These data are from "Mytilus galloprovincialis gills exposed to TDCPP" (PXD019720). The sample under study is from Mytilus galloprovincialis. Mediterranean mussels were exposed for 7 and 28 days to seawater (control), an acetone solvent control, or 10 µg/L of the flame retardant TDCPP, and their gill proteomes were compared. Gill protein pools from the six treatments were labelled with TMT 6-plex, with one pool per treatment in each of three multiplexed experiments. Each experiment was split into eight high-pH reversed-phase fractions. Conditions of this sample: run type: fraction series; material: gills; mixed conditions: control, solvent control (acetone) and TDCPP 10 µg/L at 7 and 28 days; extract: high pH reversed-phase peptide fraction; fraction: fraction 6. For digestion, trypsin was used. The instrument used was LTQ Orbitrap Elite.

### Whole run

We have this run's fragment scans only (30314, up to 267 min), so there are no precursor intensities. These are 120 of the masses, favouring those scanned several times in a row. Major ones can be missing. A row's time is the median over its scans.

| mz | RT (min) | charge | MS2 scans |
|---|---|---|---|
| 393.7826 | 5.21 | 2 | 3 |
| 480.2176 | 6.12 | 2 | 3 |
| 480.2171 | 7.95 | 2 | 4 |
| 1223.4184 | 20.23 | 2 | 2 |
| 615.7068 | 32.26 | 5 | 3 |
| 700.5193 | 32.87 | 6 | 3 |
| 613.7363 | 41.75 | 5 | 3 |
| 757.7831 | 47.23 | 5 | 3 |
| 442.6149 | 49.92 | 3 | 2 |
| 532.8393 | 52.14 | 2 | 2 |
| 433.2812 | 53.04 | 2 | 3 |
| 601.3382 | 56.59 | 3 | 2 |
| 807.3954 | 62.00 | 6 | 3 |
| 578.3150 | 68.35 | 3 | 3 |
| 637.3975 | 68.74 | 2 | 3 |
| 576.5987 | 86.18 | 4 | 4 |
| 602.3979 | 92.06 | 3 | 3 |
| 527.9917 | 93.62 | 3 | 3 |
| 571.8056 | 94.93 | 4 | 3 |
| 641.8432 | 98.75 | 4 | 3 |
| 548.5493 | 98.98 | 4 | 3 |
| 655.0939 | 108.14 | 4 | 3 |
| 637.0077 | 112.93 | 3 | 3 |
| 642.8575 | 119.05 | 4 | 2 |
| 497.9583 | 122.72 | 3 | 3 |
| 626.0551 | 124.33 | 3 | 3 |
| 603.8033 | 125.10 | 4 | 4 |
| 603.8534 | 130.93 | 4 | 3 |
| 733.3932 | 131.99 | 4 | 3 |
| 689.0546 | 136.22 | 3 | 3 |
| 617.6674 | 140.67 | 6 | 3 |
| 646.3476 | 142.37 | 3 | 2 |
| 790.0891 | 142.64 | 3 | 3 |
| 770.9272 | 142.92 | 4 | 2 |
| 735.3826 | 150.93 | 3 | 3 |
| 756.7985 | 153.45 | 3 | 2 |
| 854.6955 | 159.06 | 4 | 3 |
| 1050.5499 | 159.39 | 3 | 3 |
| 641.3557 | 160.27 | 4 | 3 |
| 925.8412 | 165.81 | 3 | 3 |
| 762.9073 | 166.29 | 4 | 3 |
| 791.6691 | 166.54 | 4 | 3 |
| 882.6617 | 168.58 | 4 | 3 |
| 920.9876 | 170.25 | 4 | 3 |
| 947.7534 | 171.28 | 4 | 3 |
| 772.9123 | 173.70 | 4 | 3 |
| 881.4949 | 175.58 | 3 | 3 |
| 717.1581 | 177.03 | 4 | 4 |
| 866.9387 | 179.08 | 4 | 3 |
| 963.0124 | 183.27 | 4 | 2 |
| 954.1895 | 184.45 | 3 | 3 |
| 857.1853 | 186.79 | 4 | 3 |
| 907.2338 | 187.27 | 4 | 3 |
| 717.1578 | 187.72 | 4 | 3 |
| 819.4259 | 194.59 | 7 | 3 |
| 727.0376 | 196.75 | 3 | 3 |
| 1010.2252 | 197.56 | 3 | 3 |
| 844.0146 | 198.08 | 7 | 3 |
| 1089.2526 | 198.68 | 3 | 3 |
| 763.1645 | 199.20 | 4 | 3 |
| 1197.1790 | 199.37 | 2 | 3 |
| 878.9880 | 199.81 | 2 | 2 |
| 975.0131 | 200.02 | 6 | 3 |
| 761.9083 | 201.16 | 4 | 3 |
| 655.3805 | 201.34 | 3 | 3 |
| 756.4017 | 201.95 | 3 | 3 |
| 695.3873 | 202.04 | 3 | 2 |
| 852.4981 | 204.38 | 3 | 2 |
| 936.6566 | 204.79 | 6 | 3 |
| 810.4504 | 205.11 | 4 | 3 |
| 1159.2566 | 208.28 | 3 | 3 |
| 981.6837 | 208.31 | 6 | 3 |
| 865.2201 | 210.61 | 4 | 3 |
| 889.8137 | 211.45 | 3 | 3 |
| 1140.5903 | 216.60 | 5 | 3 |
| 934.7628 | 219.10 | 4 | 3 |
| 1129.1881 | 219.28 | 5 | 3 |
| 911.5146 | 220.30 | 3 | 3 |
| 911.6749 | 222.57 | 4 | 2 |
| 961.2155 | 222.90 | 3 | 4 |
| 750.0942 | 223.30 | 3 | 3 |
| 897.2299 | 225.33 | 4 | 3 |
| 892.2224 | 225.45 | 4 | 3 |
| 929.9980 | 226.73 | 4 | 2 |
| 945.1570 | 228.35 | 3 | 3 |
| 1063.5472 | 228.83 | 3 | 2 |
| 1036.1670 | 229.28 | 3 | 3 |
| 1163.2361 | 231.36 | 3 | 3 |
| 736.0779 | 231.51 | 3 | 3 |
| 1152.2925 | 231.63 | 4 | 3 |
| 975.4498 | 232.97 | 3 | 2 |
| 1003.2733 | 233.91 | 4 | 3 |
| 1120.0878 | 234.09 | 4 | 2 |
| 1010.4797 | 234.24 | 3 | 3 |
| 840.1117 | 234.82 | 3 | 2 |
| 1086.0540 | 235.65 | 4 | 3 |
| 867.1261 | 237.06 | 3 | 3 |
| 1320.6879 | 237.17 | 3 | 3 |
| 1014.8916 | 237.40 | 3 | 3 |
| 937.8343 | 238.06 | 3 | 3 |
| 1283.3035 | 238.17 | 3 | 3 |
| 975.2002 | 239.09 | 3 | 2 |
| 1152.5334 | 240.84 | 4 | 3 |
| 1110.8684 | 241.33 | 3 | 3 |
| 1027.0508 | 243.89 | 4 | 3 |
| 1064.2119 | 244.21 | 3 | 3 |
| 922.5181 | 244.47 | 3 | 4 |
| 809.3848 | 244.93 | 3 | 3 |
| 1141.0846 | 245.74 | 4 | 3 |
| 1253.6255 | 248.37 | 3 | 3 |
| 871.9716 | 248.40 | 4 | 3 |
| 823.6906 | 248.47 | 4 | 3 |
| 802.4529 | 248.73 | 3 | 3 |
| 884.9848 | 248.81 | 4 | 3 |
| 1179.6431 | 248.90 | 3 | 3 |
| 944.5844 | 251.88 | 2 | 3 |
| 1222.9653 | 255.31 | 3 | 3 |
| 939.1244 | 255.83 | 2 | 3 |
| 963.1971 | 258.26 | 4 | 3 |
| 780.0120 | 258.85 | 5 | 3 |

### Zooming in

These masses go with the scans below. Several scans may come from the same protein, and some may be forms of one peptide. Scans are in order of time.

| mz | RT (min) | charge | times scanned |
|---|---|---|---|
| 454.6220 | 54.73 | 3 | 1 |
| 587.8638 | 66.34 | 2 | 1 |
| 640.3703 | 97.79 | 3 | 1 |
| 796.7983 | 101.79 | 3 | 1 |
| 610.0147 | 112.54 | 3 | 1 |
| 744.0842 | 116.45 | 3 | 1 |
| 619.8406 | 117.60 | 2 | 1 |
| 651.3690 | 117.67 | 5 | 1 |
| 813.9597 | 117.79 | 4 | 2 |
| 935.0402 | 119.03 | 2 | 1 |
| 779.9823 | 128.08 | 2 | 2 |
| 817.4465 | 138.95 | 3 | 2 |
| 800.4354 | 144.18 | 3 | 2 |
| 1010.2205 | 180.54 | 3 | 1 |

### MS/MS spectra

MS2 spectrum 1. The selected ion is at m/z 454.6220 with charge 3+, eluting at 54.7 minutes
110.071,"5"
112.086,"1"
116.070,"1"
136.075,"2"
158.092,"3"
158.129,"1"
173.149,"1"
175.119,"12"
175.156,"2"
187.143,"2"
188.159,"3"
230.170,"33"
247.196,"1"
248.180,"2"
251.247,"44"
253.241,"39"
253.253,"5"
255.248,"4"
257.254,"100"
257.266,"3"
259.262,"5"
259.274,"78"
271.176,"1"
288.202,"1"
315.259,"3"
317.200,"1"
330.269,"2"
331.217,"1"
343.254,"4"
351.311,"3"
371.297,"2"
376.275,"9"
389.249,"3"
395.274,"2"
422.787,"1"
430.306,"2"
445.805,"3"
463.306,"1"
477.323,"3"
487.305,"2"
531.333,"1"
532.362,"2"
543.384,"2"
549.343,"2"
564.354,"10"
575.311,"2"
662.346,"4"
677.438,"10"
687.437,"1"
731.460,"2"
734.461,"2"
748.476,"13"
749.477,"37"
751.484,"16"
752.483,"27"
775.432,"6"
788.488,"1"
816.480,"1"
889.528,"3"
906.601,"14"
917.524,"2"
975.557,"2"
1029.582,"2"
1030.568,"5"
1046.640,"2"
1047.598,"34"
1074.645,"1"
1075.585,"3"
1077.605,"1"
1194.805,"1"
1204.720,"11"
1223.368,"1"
Assignment: (+229.16)-SK(+229.16)LGETIR (high)
Marked peaks: imm. R-NH3 112.086; y1-NH3 158.092; y1 175.119; whole tag 230.170; y2-NH3 271.176; y2 288.202; b1 317.200; y3 389.249; b4++ 422.787; b5++ 487.305; y5 575.311; b6 1074.645

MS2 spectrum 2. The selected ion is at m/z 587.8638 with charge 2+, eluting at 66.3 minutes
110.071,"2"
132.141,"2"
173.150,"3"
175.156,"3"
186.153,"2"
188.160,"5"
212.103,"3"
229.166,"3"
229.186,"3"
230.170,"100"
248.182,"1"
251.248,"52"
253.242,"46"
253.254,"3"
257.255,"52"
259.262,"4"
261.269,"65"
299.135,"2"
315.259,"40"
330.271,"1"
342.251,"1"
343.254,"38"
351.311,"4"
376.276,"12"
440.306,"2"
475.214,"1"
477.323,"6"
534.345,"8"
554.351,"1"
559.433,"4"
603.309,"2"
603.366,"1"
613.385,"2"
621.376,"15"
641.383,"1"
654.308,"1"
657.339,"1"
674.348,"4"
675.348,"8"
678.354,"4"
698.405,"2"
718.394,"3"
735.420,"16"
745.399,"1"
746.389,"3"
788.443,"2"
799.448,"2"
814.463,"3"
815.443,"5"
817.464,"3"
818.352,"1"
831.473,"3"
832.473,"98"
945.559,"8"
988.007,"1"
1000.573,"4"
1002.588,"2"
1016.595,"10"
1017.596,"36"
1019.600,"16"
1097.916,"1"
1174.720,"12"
Assignment: (+229.16)-IPNSGTK(+229.16) (low)
Marked peaks: whole tag 230.170; int. PNS 299.135; a1 315.259; b1 343.254; y1 376.276; b2 440.306; y2 477.323; y3 534.345; b3 554.351; y4-H2O 603.366; a4 613.385; y4 621.376; b4 641.383; b5 698.405; y5-NH3 718.394; y5 735.420; b6 799.448; y6-H2O 814.463; y6-NH3 815.443; y6 832.473; prec 1174.720

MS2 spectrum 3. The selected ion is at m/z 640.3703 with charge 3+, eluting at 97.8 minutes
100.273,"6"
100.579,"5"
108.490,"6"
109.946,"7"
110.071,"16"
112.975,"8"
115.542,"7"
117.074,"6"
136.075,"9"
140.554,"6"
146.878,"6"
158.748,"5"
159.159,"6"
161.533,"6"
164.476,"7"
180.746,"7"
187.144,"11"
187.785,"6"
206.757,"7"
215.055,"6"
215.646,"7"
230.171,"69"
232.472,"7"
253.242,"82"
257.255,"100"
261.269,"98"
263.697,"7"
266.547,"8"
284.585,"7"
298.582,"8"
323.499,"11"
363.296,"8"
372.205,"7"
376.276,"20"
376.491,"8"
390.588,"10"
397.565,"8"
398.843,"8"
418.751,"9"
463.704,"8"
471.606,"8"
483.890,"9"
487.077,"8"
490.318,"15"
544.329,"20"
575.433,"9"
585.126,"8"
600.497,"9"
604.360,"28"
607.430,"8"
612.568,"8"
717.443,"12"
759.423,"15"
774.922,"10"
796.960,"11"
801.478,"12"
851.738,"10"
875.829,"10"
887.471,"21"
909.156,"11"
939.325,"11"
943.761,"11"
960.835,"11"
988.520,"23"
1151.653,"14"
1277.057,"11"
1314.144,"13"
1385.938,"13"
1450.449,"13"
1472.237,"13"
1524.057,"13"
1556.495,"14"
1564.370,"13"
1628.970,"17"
Assignment: (+229.16)-VTGGNTQTITINGGK(+229.16) (very high)
Marked peaks: whole tag 230.171; y1 376.276; y3 490.318; b4 544.329; y4 604.360; y5 717.443; b6 759.423; b7 887.471; b8 988.520

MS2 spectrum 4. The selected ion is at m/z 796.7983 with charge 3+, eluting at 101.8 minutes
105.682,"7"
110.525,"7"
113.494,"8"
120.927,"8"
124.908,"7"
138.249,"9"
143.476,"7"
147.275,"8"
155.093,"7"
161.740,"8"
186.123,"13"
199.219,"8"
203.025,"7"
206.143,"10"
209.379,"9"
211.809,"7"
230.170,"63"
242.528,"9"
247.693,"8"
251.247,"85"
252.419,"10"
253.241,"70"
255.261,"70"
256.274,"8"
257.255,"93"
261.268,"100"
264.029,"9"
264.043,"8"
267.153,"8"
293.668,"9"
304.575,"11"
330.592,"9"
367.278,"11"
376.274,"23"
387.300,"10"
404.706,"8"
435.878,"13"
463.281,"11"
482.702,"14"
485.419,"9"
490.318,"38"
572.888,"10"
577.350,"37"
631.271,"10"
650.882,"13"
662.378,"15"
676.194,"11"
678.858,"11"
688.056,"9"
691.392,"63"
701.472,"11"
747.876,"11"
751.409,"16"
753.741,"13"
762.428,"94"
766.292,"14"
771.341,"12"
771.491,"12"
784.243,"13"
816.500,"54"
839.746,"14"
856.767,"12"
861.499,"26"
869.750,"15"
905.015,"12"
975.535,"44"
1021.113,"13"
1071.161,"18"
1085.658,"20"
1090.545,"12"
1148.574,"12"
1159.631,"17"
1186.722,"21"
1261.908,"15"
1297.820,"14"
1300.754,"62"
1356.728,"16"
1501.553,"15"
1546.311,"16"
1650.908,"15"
Assignment: (+229.16)-NK(+229.16)N(+0.98)GIVTNINVANSGGK(+229.16) (very high)
Marked peaks: whole tag 230.170; y1 376.274; y3 490.318; y4 577.350; b8++ 650.882; y5 691.392; b2 701.472; y6 762.428; b3 816.500; y7 861.499; y8 975.535; b6 1085.658; b7 1186.722; b8 1300.754

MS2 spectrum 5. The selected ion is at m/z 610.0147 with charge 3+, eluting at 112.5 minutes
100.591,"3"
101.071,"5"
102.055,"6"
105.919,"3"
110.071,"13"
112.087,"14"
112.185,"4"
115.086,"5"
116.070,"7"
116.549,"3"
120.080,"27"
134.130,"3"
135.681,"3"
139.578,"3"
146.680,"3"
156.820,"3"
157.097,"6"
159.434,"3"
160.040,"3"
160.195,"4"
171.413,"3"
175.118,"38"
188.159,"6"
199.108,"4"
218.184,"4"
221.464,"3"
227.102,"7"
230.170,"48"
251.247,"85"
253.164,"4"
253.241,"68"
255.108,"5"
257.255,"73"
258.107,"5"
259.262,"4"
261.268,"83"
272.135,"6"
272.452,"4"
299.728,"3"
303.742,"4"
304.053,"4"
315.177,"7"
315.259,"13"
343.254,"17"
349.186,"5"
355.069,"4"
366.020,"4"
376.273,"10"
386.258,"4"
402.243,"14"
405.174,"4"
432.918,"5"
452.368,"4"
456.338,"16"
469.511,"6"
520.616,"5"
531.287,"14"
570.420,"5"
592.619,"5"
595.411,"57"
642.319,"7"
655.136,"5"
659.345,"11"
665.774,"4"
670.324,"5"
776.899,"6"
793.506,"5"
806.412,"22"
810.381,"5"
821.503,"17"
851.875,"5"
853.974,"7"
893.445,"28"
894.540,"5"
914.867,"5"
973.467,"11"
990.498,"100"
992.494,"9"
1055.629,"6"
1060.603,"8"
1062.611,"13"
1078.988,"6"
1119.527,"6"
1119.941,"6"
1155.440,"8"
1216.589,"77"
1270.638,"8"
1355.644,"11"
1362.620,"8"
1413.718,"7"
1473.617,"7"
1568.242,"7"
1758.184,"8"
Assignment: (+229.16)-LLRPEPSFQELNR (very high)
Marked peaks: imm. Q 101.071; imm. E 102.055; imm. R-NH3 112.087; imm. F 120.080; y1 175.118; int. PE-CO 199.108; int. PE 227.102; whole tag 230.170; int. QE 258.107; y2-NH3 272.135; a1 315.259; b1 343.254; y3 402.243; int. FQE 405.174; b2 456.338; y4 531.287; b3-NH3 595.411; y5-NH3 642.319; y5 659.345; y6 806.412; b5-NH3 821.503; y7 893.445; y8-NH3 973.467; y8 990.498; y10 1216.589

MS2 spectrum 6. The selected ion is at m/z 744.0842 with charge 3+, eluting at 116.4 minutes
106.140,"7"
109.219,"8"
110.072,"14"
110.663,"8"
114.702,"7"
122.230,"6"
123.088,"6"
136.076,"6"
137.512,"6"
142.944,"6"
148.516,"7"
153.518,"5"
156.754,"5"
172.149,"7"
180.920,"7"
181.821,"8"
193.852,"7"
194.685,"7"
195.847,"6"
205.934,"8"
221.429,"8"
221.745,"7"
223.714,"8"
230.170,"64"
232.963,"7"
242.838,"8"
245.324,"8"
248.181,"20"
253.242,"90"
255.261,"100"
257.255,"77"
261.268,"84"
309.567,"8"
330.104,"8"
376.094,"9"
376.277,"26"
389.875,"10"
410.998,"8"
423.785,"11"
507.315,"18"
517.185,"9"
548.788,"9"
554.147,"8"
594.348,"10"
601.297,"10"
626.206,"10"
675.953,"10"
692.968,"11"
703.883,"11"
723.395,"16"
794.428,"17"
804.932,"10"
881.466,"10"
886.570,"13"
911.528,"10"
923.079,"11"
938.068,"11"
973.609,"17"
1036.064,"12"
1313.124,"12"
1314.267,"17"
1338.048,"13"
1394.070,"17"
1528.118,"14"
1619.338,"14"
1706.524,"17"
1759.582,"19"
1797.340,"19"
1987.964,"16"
Assignment: (+229.16)-K(+229.16)LADSFQTSAESMK(+229.16) (high)
Marked peaks: whole tag 230.170; y1 376.277; y2 507.315; y3 594.348; y4 723.395; y5 794.428; y6 881.466; b4 886.570; b5 973.609

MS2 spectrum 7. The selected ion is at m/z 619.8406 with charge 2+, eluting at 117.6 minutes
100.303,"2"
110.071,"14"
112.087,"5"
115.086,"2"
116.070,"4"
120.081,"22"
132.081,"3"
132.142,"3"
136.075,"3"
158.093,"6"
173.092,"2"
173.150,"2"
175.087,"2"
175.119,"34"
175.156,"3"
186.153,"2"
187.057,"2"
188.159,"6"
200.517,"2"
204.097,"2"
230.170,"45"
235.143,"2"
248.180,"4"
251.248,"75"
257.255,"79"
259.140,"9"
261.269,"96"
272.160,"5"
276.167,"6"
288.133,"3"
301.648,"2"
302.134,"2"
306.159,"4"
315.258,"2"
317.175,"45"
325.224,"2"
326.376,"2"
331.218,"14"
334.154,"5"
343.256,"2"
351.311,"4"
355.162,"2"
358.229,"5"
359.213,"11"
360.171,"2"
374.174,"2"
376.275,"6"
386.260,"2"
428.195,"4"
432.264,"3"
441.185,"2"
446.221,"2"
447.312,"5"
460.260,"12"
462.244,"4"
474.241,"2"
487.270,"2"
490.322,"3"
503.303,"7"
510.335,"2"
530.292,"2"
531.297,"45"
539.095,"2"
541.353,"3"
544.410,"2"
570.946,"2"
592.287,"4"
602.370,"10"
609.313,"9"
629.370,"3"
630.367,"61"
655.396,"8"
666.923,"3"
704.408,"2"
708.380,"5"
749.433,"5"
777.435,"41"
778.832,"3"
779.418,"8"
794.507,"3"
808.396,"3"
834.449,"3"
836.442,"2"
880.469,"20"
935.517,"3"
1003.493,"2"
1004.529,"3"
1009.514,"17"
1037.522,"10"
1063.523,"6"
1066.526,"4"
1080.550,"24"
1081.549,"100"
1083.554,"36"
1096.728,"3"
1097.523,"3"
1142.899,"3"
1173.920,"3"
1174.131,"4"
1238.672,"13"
Assignment: (+229.16)-ETAVFWTR (very high)
Marked peaks: imm. R-NH3 112.087; imm. F 120.081; y1-NH3 158.093; y1 175.119; whole tag 230.170; y2-NH3 259.140; int. TAV 272.160; y2 276.167; a1 331.218; b1 359.213; a2 432.264; b2 460.260; y3 462.244; a3 503.303; b3 531.297; y4-NH3 592.287; a4 602.370; y4 609.313; b4 630.367; y5 708.380; b5 777.435; y6 779.418; y7 880.469; prec 1238.672

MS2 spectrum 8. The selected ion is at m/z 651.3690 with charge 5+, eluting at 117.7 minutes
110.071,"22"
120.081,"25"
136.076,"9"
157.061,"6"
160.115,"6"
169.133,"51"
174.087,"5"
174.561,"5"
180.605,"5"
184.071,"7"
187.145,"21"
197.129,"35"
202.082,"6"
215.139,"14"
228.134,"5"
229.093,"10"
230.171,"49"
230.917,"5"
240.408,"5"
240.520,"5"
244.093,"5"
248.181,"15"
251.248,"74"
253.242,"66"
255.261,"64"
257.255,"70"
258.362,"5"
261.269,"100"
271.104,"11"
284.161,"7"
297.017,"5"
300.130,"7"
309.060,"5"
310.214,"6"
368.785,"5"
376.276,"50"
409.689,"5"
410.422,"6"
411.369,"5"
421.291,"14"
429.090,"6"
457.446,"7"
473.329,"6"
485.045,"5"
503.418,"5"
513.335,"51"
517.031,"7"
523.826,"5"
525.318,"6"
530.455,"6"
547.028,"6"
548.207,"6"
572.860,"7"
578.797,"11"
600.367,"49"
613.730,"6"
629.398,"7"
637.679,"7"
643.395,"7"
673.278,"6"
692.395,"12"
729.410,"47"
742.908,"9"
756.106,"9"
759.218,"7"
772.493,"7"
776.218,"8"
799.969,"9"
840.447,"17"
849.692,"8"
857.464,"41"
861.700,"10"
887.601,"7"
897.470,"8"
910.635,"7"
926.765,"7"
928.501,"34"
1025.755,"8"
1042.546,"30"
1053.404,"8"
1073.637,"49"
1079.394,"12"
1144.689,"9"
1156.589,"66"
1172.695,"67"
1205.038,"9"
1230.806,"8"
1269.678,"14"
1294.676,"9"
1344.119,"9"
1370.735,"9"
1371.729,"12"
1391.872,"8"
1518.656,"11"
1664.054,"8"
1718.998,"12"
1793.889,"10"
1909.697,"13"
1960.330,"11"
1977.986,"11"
Assignment: (+229.16)-K(+229.16)LGSDNVISNSPVLTINNAQESHK(+229.16) (very high)
Marked peaks: imm. H 110.071; whole tag 230.171; int. SPV 284.161; int. NNA 300.130; int. PVL 310.214; y1 376.276; y2 513.335; y8++ 578.797; y3 600.367; b8++ 643.395; y4 729.410; y5-NH3 840.447; y5 857.464; y6 928.501; y7 1042.546; b6 1073.637; y8 1156.589; b7 1172.695; y9 1269.678; y10 1370.735; y10 M+1 1371.729

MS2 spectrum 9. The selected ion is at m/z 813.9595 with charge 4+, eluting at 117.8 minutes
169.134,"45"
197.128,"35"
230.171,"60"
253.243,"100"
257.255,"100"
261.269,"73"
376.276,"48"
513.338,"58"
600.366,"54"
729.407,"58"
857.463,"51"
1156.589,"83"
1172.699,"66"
The same neutral mass as scan 8, at another charge and at about the same time. Shared peaks include scan 8's b7, y1, y2, y3, y4, y5 and y8.
Assignment: (+229.16)-K(+229.16)LGSDNVISNSPVLTINNAQESHK(+229.16) (high)
Marked peaks: int. PV-CO 169.134; int. PV 197.128; whole tag 230.171; y1 376.276; y2 513.338; y3 600.366; y4 729.407; y5 857.463; y8 1156.589; b7 1172.699

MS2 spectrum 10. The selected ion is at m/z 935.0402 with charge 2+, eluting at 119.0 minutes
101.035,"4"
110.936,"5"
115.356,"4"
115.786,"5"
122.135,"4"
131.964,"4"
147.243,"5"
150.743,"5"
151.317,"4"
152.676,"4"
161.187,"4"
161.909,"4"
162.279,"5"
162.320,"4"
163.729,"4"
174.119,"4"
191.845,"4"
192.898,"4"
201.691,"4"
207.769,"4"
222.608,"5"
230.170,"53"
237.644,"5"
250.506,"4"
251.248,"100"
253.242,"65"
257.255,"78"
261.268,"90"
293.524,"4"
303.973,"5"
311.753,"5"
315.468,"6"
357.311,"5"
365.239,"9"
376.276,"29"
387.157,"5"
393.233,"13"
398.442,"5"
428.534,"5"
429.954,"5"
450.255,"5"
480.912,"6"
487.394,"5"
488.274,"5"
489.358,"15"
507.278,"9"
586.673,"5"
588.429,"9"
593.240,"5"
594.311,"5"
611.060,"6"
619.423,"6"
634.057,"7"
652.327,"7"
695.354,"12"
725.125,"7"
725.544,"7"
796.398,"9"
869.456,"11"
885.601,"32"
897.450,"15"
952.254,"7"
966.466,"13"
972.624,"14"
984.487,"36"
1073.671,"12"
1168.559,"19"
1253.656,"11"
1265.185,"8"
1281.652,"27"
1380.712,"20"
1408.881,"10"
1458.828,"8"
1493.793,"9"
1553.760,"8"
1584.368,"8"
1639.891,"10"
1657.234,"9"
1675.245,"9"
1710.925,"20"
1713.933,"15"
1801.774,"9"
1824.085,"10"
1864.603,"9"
Assignment: (+229.16)-YGGSTTTSPSLVIK(+229.16) (very high)
Marked peaks: whole tag 230.170; a1 365.239; y1 376.276; b1 393.233; b2 450.255; y2 489.358; b3 507.278; y3 588.429; b4 594.311; b5 695.354; b6 796.398; a7 869.456; y6 885.601; b7 897.450; b8-H2O 966.466; y7 972.624; b8 984.487; y8 1073.671; b10 1168.559; a11 1253.656; b11 1281.652; b12 1380.712; y13-H2O 1458.828; b13 1493.793

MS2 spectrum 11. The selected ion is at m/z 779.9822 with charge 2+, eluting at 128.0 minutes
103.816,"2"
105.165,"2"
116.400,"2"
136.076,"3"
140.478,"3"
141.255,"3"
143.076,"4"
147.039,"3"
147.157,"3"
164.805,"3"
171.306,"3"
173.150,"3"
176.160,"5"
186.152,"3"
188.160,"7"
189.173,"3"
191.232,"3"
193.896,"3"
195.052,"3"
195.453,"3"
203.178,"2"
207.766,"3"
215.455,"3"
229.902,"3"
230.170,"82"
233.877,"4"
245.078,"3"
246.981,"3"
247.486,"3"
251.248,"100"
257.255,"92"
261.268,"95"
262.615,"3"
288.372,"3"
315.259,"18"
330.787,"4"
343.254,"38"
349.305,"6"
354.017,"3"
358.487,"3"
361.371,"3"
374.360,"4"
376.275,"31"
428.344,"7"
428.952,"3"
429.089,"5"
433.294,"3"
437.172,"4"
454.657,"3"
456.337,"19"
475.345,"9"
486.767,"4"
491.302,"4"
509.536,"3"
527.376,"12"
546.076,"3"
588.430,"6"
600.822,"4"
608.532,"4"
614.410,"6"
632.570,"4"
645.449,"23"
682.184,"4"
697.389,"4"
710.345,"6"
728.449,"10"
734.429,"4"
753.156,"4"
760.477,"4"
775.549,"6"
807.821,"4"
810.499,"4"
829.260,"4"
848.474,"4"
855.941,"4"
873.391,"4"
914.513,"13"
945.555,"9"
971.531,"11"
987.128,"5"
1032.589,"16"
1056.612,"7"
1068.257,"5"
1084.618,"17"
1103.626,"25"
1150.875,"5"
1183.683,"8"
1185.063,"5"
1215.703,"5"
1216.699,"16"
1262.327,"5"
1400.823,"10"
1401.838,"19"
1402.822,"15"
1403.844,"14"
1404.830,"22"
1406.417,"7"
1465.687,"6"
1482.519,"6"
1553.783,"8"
Assignment: (+229.16)-LIASGGADGLVK(+229.16) (very high)
Marked peaks: whole tag 230.170; a1 315.259; b1 343.254; y1 376.275; a2 428.344; b2 456.337; y2 475.345; b3 527.376; y3 588.430; b4 614.410; y4 645.449; b6 728.449; y5 760.477; b8 914.513; y8 945.555; b9 971.531; y9 1032.589; b10 1084.618; y10 1103.626; b11 1183.683; y11 1216.699

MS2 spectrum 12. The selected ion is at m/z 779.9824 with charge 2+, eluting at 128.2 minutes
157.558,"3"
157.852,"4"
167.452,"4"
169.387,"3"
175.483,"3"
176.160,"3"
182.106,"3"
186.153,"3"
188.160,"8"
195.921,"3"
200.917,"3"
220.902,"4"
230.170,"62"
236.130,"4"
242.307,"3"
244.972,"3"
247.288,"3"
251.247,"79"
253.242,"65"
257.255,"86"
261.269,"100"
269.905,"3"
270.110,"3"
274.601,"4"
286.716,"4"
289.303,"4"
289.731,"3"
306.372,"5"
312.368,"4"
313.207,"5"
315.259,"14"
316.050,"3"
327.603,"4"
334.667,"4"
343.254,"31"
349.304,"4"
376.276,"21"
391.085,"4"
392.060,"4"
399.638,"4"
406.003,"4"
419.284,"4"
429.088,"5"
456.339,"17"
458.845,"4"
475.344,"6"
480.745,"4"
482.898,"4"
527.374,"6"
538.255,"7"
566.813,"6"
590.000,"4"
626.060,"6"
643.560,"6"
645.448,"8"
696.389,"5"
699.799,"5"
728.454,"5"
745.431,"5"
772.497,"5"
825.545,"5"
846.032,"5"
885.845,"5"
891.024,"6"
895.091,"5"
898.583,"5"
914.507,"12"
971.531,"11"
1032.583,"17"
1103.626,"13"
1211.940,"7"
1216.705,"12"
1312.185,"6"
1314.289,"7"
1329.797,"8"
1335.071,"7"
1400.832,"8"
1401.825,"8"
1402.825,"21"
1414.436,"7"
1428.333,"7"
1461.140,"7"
Same precursor as scan 11 and at about the same time. Recurring here: that scan's b8, b9, y1, y2, y4, y9, y10 and y11.
Assignment: (+229.16)-LIASGGADGLVK(+229.16) (very high)
Marked peaks: whole tag 230.170; a1 315.259; b1 343.254; y1 376.276; b2 456.339; y2 475.344; b3 527.374; y4 645.448; b6 728.454; b8 914.507; b9 971.531; y9 1032.583; y10 1103.626; y11 1216.705

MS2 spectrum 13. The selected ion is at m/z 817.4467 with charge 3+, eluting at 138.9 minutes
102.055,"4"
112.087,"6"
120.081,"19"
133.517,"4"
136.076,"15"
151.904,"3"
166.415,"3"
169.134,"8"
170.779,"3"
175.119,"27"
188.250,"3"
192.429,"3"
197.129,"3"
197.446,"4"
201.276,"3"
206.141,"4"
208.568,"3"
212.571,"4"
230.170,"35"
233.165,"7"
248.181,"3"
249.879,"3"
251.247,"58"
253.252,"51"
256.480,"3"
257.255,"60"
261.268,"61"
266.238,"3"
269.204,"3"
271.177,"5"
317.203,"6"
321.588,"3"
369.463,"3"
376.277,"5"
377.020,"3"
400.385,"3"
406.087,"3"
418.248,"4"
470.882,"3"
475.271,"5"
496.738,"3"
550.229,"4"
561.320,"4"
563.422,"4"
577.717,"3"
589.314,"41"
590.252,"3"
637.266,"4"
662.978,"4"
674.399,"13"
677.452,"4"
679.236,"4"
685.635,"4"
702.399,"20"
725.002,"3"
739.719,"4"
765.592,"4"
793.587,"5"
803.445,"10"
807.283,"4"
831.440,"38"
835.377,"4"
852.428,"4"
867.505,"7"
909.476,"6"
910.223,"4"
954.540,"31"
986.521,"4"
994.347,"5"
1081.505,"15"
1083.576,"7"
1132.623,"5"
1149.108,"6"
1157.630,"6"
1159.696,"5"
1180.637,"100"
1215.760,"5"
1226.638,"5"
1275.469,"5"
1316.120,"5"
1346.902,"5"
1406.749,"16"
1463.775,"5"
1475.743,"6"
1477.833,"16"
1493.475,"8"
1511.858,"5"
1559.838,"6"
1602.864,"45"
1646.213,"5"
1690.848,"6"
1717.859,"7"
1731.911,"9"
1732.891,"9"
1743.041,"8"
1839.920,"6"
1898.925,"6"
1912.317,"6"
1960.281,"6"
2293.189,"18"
Assignment: (+229.16)-STGNIEPVSRPESGVYLFIR (very high)
Marked peaks: imm. E 102.055; imm. R-NH3 112.087; imm. F 120.081; imm. Y 136.076; y1 175.119; whole tag 230.170; y2-NH3 271.177; b1 317.203; b2 418.248; b3 475.271; a4 561.320; b4 589.314; a5 674.399; b5 702.399; a6 803.445; b6 831.440; y7 867.505; y8 954.540; y9 1083.576; y10 1180.637; y12-NH3 1406.749; y14-NH3 1602.864; y15-NH3 1731.911

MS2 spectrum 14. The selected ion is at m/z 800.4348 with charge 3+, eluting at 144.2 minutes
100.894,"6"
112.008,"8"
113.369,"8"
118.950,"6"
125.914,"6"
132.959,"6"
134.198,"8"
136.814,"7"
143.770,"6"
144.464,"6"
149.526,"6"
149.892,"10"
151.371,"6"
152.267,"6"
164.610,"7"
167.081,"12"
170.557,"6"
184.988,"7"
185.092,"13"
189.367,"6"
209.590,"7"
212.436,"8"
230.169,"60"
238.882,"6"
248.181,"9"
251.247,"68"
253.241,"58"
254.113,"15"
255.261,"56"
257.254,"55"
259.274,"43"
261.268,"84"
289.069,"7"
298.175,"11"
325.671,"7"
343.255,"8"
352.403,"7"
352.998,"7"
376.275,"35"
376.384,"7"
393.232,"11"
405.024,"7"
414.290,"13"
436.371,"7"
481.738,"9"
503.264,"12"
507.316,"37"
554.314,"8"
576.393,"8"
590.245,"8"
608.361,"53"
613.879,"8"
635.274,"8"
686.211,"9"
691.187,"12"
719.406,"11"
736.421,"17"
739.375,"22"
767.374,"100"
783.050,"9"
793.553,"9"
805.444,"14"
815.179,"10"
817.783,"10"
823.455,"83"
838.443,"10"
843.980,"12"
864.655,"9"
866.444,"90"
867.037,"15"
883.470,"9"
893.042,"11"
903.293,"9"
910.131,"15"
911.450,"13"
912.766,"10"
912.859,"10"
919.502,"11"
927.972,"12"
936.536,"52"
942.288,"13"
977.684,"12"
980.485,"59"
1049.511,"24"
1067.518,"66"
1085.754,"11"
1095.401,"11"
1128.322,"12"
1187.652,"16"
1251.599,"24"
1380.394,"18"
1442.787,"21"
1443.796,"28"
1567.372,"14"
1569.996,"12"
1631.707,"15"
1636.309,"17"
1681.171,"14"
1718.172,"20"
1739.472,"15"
Assignment: (+229.16)-YTGSEVNSPSLVISQTMK(+229.16) (very high)
Marked peaks: whole tag 230.169; int. PSL 298.175; y1 376.275; b1 393.232; y2 507.316; y3 608.361; y4 736.421; a5 739.375; b5 767.374; y5-H2O 805.444; y5 823.455; b6 866.444; y6-NH3 919.502; y6 936.536; b7 980.485; b8-H2O 1049.511; b8 1067.518; b10 1251.599

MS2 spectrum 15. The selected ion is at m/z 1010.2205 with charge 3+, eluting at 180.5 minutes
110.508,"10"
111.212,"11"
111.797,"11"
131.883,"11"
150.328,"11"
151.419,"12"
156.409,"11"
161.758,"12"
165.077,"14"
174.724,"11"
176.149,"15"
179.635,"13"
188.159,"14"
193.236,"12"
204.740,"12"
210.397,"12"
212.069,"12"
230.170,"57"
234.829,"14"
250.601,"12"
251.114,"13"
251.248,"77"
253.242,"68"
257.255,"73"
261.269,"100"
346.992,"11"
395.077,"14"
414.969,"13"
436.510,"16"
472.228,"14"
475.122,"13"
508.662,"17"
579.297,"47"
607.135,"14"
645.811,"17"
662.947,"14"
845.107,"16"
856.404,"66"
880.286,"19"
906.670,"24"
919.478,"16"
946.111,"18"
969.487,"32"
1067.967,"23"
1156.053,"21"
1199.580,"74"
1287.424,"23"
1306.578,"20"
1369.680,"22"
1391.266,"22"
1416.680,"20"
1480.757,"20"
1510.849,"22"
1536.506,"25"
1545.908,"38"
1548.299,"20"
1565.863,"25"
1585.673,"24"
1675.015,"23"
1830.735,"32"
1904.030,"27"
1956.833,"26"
Assignment: (+229.16)-FSDYNITEVANPDSLK(+229.16)ETLGK(+229.16) (high)
Marked peaks: whole tag 230.170; b3 579.297; b5 856.404; b6 969.487; b8 1199.580; b10 1369.680

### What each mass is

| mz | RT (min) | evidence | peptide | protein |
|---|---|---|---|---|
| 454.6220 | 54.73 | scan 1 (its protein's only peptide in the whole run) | (+229.16)-SK(+229.16)LGETIR | AAA+ ATPase domain-containing protein (A0A8B6H614) (rests on one peptide) |
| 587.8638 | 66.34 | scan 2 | (+229.16)-IPNSGTK(+229.16) (uncertain) | - |
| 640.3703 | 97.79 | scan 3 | (+229.16)-VTGGNTQTITINGGK(+229.16) | Hemicentin (A0A8B6GHQ6) |
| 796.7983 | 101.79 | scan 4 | (+229.16)-NK(+229.16)N(+0.98)GIVTNINVANSGGK(+229.16) | Hemicentin (A0A8B6GHQ6) |
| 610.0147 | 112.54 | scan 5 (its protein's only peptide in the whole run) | (+229.16)-LLRPEPSFQELNR | non-specific serine/threonine protein kinase (A0A8B6HK51) (rests on one peptide) |
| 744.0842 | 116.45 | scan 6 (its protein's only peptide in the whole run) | (+229.16)-K(+229.16)LADSFQTSAESMK(+229.16) | Enhancer of mRNA-decapping protein 4 (A0A8B6DVG0) (rests on one peptide) |
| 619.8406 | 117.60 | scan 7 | (+229.16)-ETAVFWTR | Hemicentin (A0A8B6GHQ6) |
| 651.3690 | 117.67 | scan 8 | (+229.16)-K(+229.16)LGSDNVISNSPVLTINNAQESHK(+229.16) | Hemicentin (A0A8B6GHQ6) |
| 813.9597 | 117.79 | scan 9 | (+229.16)-K(+229.16)LGSDNVISNSPVLTINNAQESHK(+229.16) | Hemicentin (A0A8B6GHQ6) |
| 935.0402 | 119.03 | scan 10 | (+229.16)-YGGSTTTSPSLVIK(+229.16) | Hemicentin (A0A8B6GHQ6) |
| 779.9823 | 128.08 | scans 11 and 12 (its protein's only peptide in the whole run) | (+229.16)-LIASGGADGLVK(+229.16) | KATNB1 (rests on one peptide) |
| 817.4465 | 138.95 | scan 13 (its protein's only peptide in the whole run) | (+229.16)-STGNIEPVSRPESGVYLFIR | Uncharacterized protein (A0A8B6DTP8) (rests on one peptide) |
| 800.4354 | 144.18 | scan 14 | (+229.16)-YTGSEVNSPSLVISQTMK(+229.16) | Hemicentin (A0A8B6GHQ6) |
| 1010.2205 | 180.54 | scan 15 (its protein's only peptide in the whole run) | (+229.16)-FSDYNITEVANPDSLK(+229.16)ETLGK(+229.16) | CYTH domain-containing protein (A0A8B6CSL9) (rests on one peptide) |

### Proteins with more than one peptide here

- Scans 3, 4, 7, 8, 9, 10 and 14: 6 peptides of Hemicentin (MGAL_10B052986, A0A8B6GHQ6). These scans cover residues 1326-1339, 1411-1427, 1918-1925, 2950-2967, 3137-3151 and 3539-3562 of its 4073 residues.